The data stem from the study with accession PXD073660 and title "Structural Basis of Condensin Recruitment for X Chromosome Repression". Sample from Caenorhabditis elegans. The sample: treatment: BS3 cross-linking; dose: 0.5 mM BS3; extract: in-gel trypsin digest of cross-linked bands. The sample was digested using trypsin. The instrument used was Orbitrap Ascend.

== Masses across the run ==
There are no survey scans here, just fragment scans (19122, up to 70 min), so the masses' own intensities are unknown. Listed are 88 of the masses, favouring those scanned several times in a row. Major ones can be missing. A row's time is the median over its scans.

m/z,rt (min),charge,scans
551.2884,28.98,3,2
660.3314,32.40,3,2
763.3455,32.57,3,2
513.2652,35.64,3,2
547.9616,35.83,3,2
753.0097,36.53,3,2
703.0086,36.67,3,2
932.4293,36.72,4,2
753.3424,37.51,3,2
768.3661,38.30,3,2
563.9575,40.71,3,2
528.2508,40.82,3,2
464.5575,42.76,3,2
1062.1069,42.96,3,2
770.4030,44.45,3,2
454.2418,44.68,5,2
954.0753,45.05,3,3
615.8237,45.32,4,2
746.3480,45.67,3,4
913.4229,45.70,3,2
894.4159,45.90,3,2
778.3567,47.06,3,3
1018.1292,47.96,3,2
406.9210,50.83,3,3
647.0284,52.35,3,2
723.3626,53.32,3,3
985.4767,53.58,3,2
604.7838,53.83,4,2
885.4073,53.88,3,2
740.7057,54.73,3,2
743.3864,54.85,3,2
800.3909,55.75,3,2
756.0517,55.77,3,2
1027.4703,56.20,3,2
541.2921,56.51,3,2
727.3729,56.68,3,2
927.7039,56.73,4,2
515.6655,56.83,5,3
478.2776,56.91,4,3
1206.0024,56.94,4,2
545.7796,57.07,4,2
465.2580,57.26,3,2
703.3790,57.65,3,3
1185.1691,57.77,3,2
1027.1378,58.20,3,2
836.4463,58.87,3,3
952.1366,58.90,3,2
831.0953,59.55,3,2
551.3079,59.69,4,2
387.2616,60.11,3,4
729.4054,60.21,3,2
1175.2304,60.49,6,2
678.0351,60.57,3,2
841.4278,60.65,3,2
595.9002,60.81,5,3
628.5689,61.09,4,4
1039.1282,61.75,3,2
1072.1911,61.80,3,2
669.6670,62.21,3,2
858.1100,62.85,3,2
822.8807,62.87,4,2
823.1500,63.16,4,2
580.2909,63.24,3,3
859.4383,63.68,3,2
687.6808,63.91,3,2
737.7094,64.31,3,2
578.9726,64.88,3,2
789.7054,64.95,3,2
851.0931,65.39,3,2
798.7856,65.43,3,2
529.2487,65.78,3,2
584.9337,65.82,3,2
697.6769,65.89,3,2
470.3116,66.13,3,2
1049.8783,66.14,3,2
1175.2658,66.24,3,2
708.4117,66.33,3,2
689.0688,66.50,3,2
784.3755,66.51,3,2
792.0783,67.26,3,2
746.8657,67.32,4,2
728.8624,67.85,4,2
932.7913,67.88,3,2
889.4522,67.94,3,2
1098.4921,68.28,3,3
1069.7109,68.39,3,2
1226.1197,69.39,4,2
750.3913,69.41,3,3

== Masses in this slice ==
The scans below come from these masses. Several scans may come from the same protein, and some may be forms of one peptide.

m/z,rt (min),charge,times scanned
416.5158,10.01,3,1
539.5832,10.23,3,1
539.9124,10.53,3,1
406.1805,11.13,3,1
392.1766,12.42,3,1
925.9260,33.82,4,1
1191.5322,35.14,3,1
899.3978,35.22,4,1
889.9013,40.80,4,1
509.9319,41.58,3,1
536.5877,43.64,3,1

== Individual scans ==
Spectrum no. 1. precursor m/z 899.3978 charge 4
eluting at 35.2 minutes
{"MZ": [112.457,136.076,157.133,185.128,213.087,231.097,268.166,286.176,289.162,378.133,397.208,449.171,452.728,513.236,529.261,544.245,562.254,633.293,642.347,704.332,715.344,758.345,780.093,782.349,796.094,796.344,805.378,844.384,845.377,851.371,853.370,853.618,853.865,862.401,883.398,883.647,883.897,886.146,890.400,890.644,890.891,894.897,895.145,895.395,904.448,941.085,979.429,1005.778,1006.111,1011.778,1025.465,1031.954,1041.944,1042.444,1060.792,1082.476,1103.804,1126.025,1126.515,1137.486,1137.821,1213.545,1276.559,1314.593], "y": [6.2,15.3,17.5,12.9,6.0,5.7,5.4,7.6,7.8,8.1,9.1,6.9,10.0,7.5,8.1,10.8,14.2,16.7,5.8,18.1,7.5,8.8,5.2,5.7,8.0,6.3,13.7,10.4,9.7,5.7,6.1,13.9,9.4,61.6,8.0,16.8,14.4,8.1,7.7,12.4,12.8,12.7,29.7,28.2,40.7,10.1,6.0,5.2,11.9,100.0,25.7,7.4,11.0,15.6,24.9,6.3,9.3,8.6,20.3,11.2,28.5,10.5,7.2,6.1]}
Matched peaks: [(1011.778, "y27(3+)"), (862.401, "y8"), (895.145, "parent-17(4+)"), (1137.821, "y30(3+) M+1"), (895.395, "parent-17(4+) M+1"), (1025.465, "y9"), (1060.792, "y28(3+)"), (1126.515, "y10"), (704.332, "y6"), (157.133, "a2"), (883.647, "parent-64(4+) M+1"), (633.293, "y5"), (1042.444, "b18(2+) M+1"), (136.076, "Imm-Y"), (883.897, "parent-64(4+) M+2"), (562.254, "b5"), (853.618, "y30(4+) M+1"), (805.378, "y7"), (185.128, "b2"), (894.897, "parent-18(4+)"), (1137.486, "y30(3+)"), (1041.944, "b18(2+)"), (544.245, "b5-18"), (1213.545, "y11"), (844.384, "y8-18"), (941.085, "y25(3+)"), (845.377, "y8-17"), (853.865, "y30(4+) M+2"), (1103.804, "y29(3+)"), (397.208, "b4-18"), (1126.025, "y20(2+)"), (378.133, "int(TEM[+15.9949])"), (883.398, "parent-64(4+)"), (289.162, "y2"), (286.176, "b3"), (513.236, "y9(2+)"), (1276.559, "b23-18(2+)"), (853.370, "y30(4+)"), (1314.593, "y12"), (979.429, "y26(3+)"), (213.087, "int(PD)"), (231.097, "int(TE)"), (268.166, "b3-18")]
Ranked matches: {"ALTEM[+15.9949]PDYQAADERPNNQPTTSTYGTANTENR plus a sodium ion in place of a proton (+21.982 Da), site not determined": "high"}
Protein: Condensin complex subunit dpy-26 (dpy-26, G5EGE9)

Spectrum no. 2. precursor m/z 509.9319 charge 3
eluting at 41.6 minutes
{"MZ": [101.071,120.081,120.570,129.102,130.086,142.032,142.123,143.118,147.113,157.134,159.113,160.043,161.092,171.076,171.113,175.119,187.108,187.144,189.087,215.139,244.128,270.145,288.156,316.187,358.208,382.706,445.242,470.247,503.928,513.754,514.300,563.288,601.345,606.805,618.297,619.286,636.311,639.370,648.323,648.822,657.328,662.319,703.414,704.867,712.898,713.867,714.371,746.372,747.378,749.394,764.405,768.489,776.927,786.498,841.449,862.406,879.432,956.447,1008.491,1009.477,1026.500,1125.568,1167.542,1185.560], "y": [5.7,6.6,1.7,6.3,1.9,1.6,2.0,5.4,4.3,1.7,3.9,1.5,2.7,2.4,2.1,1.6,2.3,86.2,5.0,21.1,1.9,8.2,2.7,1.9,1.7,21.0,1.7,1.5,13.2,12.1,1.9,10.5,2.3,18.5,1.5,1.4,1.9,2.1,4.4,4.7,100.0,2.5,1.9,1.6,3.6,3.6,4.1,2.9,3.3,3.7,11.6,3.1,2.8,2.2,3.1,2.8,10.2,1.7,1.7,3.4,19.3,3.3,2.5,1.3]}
Matched peaks: [(657.328, "y11(2+)"), (187.144, "a2"), (215.139, "b2"), (382.706, "y6(2+)"), (1026.500, "y8"), (606.805, "y10(2+)"), (503.928, "parent-18(3+)"), (513.754, "y8(2+)"), (764.405, "y6"), (563.288, "y9(2+)"), (879.432, "y7"), (270.145, "int(TSV-18)"), (120.081, "Imm-F"), (129.102, "y1-18"), (189.087, "int(TS)"), (648.822, "y11-18(2+) M+1"), (648.323, "y11-18(2+)"), (147.113, "y1"), (714.371, "y12(2+) M+1"), (159.113, "int(SV-28)"), (713.867, "y12(2+)"), (1009.477, "y8-17"), (747.378, "y6-17"), (1125.568, "y9"), (746.372, "b7-18"), (862.406, "y7-17"), (161.092, "int(TS-28)"), (288.156, "int(TSV)"), (171.076, "int(TS-18)"), (187.108, "int(SV)"), (601.345, "y5"), (244.128, "y2-17"), (130.086, "y1-17"), (316.187, "b3"), (445.242, "y4"), (1008.491, "y8-18"), (358.208, "y3"), (704.867, "y12-18(2+)")]
Ranked matches: {"TLTSVFDYRSPNK": "very high"}
Protein: Condensin complex subunit dpy-26 (dpy-26, G5EGE9)

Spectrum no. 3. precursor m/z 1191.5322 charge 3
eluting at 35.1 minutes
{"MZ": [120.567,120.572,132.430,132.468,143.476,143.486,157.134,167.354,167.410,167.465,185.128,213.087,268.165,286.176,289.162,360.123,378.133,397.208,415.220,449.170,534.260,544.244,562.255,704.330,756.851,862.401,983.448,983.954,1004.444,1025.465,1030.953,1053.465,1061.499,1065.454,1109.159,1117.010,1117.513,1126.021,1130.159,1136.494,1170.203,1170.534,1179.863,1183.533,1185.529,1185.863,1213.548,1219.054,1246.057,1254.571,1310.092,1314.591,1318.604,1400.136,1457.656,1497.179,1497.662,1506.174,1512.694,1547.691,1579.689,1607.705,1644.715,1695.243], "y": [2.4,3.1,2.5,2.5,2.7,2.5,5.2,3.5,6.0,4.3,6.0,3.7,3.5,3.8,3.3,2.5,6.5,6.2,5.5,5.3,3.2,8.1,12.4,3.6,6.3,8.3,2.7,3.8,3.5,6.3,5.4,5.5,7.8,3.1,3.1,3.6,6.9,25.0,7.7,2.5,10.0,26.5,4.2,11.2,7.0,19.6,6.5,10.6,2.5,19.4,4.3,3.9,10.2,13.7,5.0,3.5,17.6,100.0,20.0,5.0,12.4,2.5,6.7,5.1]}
Compared with scan 1, the neutral mass is about 21.99 Da lighter. Shared peaks include that scan's b5, y2, y6, y8, y9, y11, y12 and y20(2+). Shifted by that mass, divided by the ion's charge: that scan's b18(2+) to 1030.953, y30(3+) to 1130.159.
Matched peaks: [(1506.174, "y27(2+)"), (1170.534, "parent-64(3+) M+1"), (1126.021, "y20(2+)"), (1512.694, "y14"), (1185.863, "parent-17(3+)"), (1254.571, "y23(2+)"), (1497.662, "y27-17(2+)"), (1400.136, "y25(2+)"), (1579.689, "y28(2+)"), (562.255, "b5"), (1183.533, "y21(2+)"), (1219.054, "y22(2+)"), (1318.604, "y24(2+)"), (1170.203, "parent-64(3+)"), (862.401, "y8"), (544.244, "b5-18"), (1061.499, "y19(2+)"), (1130.159, "y30(3+)"), (1185.529, "parent-18(3+)"), (1117.513, "y20-17(2+)"), (1213.548, "y11"), (378.133, "int(TEM[+15.9949])"), (756.851, "y14(2+)"), (1025.465, "y9"), (397.208, "b4-18"), (185.128, "b2"), (415.220, "b4"), (1030.953, "b18(2+)"), (157.134, "a2"), (1547.691, "y28-64(2+)"), (1457.656, "y26(2+)"), (1310.092, "y24-17(2+)"), (1314.591, "y12"), (286.176, "b3"), (983.954, "y18(2+) M+1"), (213.087, "int(PD)"), (1117.010, "y20-18(2+)"), (704.330, "y6"), (1497.179, "y27-18(2+)"), (268.165, "b3-18"), (289.162, "y2"), (534.260, "a5"), (1065.454, "b9"), (983.448, "y18(2+)"), (360.123, "int(M[+15.9949]PD)"), (1607.705, "b14"), (1246.057, "y23-17(2+)"), (1136.494, "b10")]
Ranked matches: {"ALTEM[+15.9949]PDYQAADERPNNQPTTSTYGTANTENR": "very high"}
Protein: Condensin complex subunit dpy-26 (dpy-26, G5EGE9)

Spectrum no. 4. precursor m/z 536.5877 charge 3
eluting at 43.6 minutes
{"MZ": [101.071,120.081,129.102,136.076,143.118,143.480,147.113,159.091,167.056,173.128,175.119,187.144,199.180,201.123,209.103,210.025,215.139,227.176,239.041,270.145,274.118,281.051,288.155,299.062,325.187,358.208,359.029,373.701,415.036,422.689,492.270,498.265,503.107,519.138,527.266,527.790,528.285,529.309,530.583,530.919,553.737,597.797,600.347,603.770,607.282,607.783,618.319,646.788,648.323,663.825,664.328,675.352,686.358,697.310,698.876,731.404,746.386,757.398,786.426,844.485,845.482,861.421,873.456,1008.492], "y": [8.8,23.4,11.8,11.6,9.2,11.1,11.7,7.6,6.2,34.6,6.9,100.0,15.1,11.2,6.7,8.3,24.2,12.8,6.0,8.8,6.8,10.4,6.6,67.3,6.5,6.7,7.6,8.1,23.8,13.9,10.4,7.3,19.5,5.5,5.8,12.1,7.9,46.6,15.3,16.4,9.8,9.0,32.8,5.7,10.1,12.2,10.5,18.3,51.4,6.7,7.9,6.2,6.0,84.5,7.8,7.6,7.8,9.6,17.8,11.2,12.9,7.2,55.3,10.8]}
Relative to scan 2, the neutral mass is about 79.97 Da heavier. The peaks in common include scan 2's b2, y1 and y3. Shifted by that mass, divided by the ion's charge: scan 2's y6(2+) to 422.689, y8(2+) to 553.737, y10(2+) to 646.788, y11(2+) to 697.310.
Matched peaks: [(187.144, "a2"), (697.310, "y11(2+)"), (648.323, "y11-98(2+)"), (215.139, "b2"), (120.081, "Imm-F"), (646.788, "y10(2+)"), (530.919, "parent-18(3+) M+1"), (530.583, "parent-18(3+)"), (422.689, "y6(2+)"), (129.102, "y1-18"), (147.113, "y1"), (136.076, "Imm-Y"), (1008.492, "y8-98"), (553.737, "y8(2+)"), (597.797, "y10-98(2+)"), (270.145, "int(TSV-18)"), (373.701, "y6-98(2+)"), (861.421, "y7-98"), (358.208, "y3"), (288.155, "int(TSV)")]
Ranked matches: {"TLTSVFDYRS[+79.9663]PNK": "very high"}
Protein: Condensin complex subunit dpy-26 (dpy-26, G5EGE9)

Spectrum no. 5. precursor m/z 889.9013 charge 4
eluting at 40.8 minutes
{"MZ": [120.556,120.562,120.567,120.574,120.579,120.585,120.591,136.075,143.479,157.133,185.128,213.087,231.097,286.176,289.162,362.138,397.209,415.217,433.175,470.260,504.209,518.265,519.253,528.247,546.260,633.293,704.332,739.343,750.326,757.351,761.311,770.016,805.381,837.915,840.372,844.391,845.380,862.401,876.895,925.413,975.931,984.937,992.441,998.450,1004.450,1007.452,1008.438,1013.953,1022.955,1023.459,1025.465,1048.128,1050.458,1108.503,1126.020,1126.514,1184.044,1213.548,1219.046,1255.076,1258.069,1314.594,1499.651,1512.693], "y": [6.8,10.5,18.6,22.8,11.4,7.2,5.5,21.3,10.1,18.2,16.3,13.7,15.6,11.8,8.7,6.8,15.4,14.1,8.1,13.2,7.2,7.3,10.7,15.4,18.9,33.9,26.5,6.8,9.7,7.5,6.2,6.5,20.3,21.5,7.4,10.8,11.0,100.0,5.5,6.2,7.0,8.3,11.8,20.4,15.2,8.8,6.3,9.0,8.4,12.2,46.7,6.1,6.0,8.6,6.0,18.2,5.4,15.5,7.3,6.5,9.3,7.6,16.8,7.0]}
Against scan 3, this peptide measures about 16.00 Da lighter. Recurring here: scan 3's y6, y8, y9, y11, y12, y14, y20(2+) and y22(2+). Moved by the same mass, divided by the ion's charge: that scan's b5 to 546.260, b18(2+) to 1022.955.
Matched peaks: [(862.401, "y8"), (1025.465, "y9"), (633.293, "y5"), (704.332, "y6"), (136.075, "Imm-Y"), (805.381, "y7"), (546.260, "b5"), (157.133, "a2"), (1126.514, "y10"), (185.128, "b2"), (231.097, "int(TE)"), (1213.548, "y11"), (397.209, "b4-18"), (528.247, "b5-18"), (1004.450, "y27(3+)"), (415.217, "b4"), (213.087, "int(PD)"), (1023.459, "b18(2+) M+1"), (286.176, "b3"), (845.380, "y8-17"), (844.391, "y8-18"), (519.253, "y4"), (1013.953, "b18-18(2+)"), (1007.452, "y9-18"), (289.162, "y2"), (1108.503, "y10-18"), (1022.955, "b18(2+)"), (1314.594, "y12"), (518.265, "a5"), (1219.046, "y22(2+)"), (504.209, "int(PDYQ)"), (1512.693, "y14"), (362.138, "int(TEM)"), (1008.438, "y9-17"), (1048.128, "y28(3+)"), (1126.020, "y20(2+)")]
Ranked matches: {"ALTEMPDYQAADERPNNQPTTSTYGTANTENR": "very high"}
Protein: Condensin complex subunit dpy-26 (dpy-26, G5EGE9)

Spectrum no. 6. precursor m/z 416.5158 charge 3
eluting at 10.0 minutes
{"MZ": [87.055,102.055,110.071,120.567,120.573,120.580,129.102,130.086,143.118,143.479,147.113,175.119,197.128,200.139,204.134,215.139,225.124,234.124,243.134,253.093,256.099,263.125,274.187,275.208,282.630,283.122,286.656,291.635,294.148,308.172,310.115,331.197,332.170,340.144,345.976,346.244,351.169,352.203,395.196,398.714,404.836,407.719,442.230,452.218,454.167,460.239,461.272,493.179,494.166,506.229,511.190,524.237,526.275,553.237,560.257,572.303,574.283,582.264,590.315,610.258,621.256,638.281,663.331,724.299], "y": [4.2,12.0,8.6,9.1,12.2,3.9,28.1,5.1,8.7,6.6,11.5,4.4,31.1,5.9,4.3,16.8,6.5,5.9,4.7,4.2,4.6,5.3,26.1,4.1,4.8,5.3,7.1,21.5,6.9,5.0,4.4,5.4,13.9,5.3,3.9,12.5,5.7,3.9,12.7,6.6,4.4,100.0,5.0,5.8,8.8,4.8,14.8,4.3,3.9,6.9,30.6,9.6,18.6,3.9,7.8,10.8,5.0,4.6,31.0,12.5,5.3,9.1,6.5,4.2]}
Matched peaks: [(511.190, "b4"), (129.102, "y1-18"), (395.196, "y3"), (610.258, "b5"), (102.055, "Imm-E"), (147.113, "y1"), (524.237, "y4"), (638.281, "y5"), (110.071, "Imm-H"), (294.148, "y2"), (506.229, "y4-18"), (331.197, "y3-64"), (621.256, "y5-17"), (130.086, "y1-17"), (574.283, "y5-64"), (460.239, "y4-64"), (582.264, "a5"), (256.099, "b4(2+)"), (493.179, "b4-18"), (87.055, "Imm-N"), (724.299, "b6"), (494.166, "b4-17")]
Ranked matches: {"[+57.0215]-SNHDVNETM[+15.9949]K": "low", "SNH[+57.0215]DVNETM[+15.9949]K": "very low", "SNHD[+57.0215]VNETM[+15.9949]K": "very low"}
The fragments leave the site open.
Protein: Condensin complex subunit dpy-26 (dpy-26, G5EGE9), if the peptide is right

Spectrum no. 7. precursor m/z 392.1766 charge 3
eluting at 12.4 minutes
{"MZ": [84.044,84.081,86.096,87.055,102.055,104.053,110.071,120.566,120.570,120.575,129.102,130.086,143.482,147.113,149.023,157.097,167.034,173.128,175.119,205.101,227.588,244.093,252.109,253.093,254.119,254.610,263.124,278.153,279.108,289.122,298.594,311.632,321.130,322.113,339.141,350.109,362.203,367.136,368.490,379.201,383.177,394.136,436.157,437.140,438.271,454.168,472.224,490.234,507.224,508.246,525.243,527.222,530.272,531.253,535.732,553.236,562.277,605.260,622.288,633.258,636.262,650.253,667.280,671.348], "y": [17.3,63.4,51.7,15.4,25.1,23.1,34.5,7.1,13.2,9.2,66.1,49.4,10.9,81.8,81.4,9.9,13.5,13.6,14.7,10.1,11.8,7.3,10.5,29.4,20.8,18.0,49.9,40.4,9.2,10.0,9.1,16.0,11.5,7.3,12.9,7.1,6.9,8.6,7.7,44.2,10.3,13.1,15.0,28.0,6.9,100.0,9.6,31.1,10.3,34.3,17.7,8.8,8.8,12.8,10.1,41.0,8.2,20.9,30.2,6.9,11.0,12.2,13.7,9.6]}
Matched peaks: [(454.168, "b4"), (147.113, "y1"), (129.102, "y1-18"), (84.081, "Imm-K-17"), (130.086, "y1-17"), (379.201, "y3"), (553.236, "b5"), (278.153, "y2"), (110.071, "Imm-H"), (508.246, "y4"), (490.234, "y4-18"), (622.288, "y5"), (253.093, "int(HD)"), (437.140, "b4-17"), (102.055, "Imm-E"), (104.053, "Imm-M"), (605.260, "y5-17"), (525.243, "a5"), (84.044, "Imm-E-18"), (87.055, "Imm-N"), (436.157, "b4-18"), (667.280, "b6"), (339.141, "b3"), (650.253, "b6-17"), (227.588, "b4(2+)"), (321.130, "b3-18"), (252.109, "int(NH)"), (535.732, "y9-17(2+)"), (367.136, "int(NHD)"), (244.093, "int(NE)"), (322.113, "b3-17")]
Ranked matches: {"SNHDVNETMK": "very high"}
Protein: Condensin complex subunit dpy-26 (dpy-26, G5EGE9)

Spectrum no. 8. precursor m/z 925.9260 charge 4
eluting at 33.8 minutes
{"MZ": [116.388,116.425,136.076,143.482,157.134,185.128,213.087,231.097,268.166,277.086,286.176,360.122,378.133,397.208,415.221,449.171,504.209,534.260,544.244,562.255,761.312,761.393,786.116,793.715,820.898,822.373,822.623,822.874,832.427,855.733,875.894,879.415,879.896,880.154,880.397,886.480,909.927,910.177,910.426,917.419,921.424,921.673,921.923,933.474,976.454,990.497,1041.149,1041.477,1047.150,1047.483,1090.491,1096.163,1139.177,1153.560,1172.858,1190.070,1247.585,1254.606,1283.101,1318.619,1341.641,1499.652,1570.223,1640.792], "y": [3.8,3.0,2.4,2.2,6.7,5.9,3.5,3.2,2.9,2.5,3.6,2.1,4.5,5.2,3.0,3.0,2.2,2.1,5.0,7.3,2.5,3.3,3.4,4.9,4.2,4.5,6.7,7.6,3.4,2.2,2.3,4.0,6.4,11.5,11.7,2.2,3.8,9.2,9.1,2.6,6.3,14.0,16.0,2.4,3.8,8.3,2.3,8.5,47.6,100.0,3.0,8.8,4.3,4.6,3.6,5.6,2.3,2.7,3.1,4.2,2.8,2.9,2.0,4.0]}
Compared with scan 3, the neutral mass is about 128.10 Da heavier. Recurring here: scan 3's b2, b3, b4 and b5. Moved by the same mass: scan 3's y6 to 832.427 (y7 here), y8 to 990.497 (y9 here), y9 to 1153.560 (y10 here), y11 to 1341.641 (y12 here), y14 to 1640.792 (y15 here).
Matched peaks: [(1047.483, "y28(3+) M+1"), (1047.150, "y28(3+)"), (921.923, "parent-17(4+) M+1"), (921.673, "parent-17(4+)"), (880.397, "y31(4+) M+2"), (880.154, "y31(4+) M+1"), (910.177, "parent-64(4+) M+1"), (910.426, "parent-64(4+) M+2"), (1096.163, "y29(3+)"), (990.497, "y9"), (562.255, "b5"), (157.134, "a2"), (879.896, "y31(4+)"), (921.424, "parent-18(4+)"), (185.128, "b2"), (1190.070, "y21(2+)"), (397.208, "b4-18"), (544.244, "b5-18"), (793.715, "y21(3+)"), (1153.560, "y10"), (378.133, "int(TEM[+15.9949])"), (1139.177, "y30(3+)"), (1318.619, "y24(2+)"), (820.898, "y15(2+)"), (879.415, "y24(3+)"), (1640.792, "y15"), (909.927, "parent-64(4+)"), (976.454, "y26(3+)"), (286.176, "b3"), (1172.858, "y31(3+)"), (213.087, "int(PD)"), (832.427, "y7"), (761.393, "y6"), (231.097, "int(TE)"), (1283.101, "y23(2+)"), (415.221, "b4"), (268.166, "b3-18"), (1341.641, "y12"), (1254.606, "y11"), (277.086, "int(EM[+15.9949])"), (136.076, "Imm-Y"), (933.474, "y8"), (1247.585, "y22(2+)"), (855.733, "y23(3+)"), (504.209, "int(PDYQ)"), (360.122, "int(M[+15.9949]PD)"), (534.260, "a5"), (1570.223, "y28(2+)")]
Ranked matches: {"ALTEM[+15.9949]PDYQAADERPNNQPTTSTYGTANTENRK": "very high"}
Protein: Condensin complex subunit dpy-26 (dpy-26, G5EGE9)

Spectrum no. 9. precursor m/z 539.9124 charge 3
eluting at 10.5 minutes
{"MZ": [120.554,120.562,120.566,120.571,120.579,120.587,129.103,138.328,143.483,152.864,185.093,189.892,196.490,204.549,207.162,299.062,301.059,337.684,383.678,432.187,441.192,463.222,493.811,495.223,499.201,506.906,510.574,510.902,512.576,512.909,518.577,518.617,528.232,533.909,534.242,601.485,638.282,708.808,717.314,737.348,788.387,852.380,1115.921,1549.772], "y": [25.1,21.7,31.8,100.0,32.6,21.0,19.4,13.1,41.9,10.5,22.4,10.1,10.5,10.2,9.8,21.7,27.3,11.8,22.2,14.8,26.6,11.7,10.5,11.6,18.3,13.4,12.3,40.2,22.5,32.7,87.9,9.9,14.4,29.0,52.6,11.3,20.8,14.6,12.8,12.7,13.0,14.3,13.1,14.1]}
Matched peaks: [(518.577, "parent-64(3+)"), (534.242, "parent-17(3+)"), (510.902, "y13(3+)"), (533.909, "parent-18(3+)"), (441.192, "b8(2+)"), (185.093, "b2"), (383.678, "b7(2+)"), (638.282, "y5"), (129.103, "y1-18"), (432.187, "b8-18(2+)"), (708.808, "y12-17(2+)"), (852.380, "y7"), (737.348, "y6"), (463.222, "y8-64(2+)"), (495.223, "y8(2+)")]
Ranked matches: {"SPN[+0.9840]KSNHDVNETM[+15.9949]K": "low", "SPNKSN[+0.9840]HDVNETM[+15.9949]K": "very low"}
The fragments leave the site open.
Protein: Condensin complex subunit dpy-26 (dpy-26, G5EGE9), if the peptide is right

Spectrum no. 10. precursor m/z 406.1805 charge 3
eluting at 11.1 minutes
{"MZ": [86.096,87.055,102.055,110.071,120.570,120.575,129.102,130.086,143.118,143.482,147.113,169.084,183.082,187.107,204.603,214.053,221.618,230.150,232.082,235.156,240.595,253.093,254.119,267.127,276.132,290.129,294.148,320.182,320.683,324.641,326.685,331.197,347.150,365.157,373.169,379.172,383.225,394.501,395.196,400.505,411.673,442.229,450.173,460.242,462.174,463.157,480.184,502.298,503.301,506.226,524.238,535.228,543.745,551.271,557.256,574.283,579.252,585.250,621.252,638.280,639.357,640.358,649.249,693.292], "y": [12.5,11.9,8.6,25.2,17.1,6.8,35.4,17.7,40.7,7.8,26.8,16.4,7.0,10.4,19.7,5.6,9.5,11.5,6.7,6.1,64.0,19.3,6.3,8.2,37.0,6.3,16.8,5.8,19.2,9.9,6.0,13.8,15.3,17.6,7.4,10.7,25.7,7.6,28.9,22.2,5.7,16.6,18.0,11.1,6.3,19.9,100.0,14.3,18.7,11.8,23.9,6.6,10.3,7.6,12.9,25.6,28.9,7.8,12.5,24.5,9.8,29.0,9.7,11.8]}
Matched peaks: [(480.184, "b4"), (240.595, "b4(2+)"), (129.102, "y1-18"), (395.196, "y3"), (579.252, "b5"), (147.113, "y1"), (574.283, "y5-64"), (110.071, "Imm-H"), (638.280, "y5"), (524.238, "y4"), (400.505, "parent-17(3+)"), (463.157, "b4-17"), (253.093, "int(HD)"), (130.086, "y1-17"), (365.157, "b3"), (294.148, "y2"), (347.150, "b6(2+)"), (331.197, "y3-64"), (621.252, "y5-17"), (87.055, "Imm-N"), (506.226, "y4-18"), (693.292, "b6"), (230.150, "y2-64"), (460.242, "y4-64"), (102.055, "Imm-E"), (183.082, "b3(2+)"), (232.082, "b4-17(2+)"), (290.129, "b5(2+)"), (462.174, "b4-18"), (411.673, "b7(2+)")]
Ranked matches: {"[+26.0157]-SNHDVNETM[+15.9949]K": "high"}
Protein: Condensin complex subunit dpy-26 (dpy-26, G5EGE9)

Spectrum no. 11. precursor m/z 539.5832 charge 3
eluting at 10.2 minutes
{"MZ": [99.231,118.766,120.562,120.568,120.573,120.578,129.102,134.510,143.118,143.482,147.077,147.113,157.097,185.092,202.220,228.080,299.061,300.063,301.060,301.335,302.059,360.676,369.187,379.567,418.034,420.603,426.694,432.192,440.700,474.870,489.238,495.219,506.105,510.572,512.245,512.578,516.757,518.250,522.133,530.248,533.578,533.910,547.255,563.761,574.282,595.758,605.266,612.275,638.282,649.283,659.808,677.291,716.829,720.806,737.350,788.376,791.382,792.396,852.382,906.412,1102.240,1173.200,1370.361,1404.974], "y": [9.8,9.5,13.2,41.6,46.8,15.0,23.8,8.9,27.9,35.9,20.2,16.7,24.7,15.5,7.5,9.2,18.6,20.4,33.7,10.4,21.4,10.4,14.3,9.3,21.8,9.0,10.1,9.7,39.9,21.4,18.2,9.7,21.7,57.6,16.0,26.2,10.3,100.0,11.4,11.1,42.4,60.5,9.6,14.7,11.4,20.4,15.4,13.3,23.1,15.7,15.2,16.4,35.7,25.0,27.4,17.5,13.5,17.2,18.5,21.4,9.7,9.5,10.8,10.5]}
Against scan 10, the neutral mass is about 400.21 Da heavier. The peaks in common include scan 10's y1 and y5. Shifted by that mass, divided by the ion's charge: that scan's b4(2+) to 440.700 (b8(2+) here), b6(2+) to 547.255 (b10(2+) here).
Matched peaks: [(518.250, "parent-64(3+)"), (533.910, "parent-17(3+)"), (510.572, "y13(3+)"), (533.578, "parent-18(3+)"), (440.700, "b8(2+)"), (716.829, "y12(2+)"), (737.350, "y6"), (157.097, "a2"), (129.102, "y1-18"), (638.282, "y5"), (595.758, "y10(2+)"), (852.382, "y7"), (788.376, "y7-64"), (147.113, "y1"), (185.092, "b2"), (659.808, "y11(2+)"), (563.761, "y10-64(2+)"), (574.282, "y5-64"), (426.694, "y7(2+)"), (432.192, "b8-17(2+)"), (495.219, "y8(2+)"), (547.255, "b10(2+)")]
Ranked matches: {"SPNKSNHDVNETM[+15.9949]K": "very high"}
Protein: Condensin complex subunit dpy-26 (dpy-26, G5EGE9)

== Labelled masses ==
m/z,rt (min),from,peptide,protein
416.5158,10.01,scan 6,[+57.0215]-SNHDVNETM[+15.9949]K (only a guess),"dpy-26, if the peptide is right"
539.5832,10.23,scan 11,SPNKSNHDVNETM[+15.9949]K,dpy-26
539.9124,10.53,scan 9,SPN[+0.9840]KSNHDVNETM[+15.9949]K (only a guess),"dpy-26, if the peptide is right"
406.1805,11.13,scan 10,[+26.0157]-SNHDVNETM[+15.9949]K,dpy-26
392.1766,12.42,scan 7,SNHDVNETMK,dpy-26
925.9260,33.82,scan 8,ALTEM[+15.9949]PDYQAADERPNNQPTTSTYGTANTENRK,dpy-26
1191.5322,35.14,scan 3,ALTEM[+15.9949]PDYQAADERPNNQPTTSTYGTANTENR,dpy-26
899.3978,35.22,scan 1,ALTEM[+15.9949]PDYQAADERPNNQPTTSTYGTANTENR with a sodium ion in place of a proton (+21.982 Da) (unlocalised),dpy-26
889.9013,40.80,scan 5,ALTEMPDYQAADERPNNQPTTSTYGTANTENR,dpy-26
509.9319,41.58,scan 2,TLTSVFDYRSPNK,dpy-26
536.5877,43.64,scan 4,TLTSVFDYRS[+79.9663]PNK,dpy-26

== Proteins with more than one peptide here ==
- Scans 1, 2, 3, 4, 5, 7, 8, 10 and 11: 5 peptides of Condensin complex subunit dpy-26 (dpy-26, G5EGE9). These scans cover residues 1068-1123 of its 1263 residues. Scans 6 and 9 may belong here too.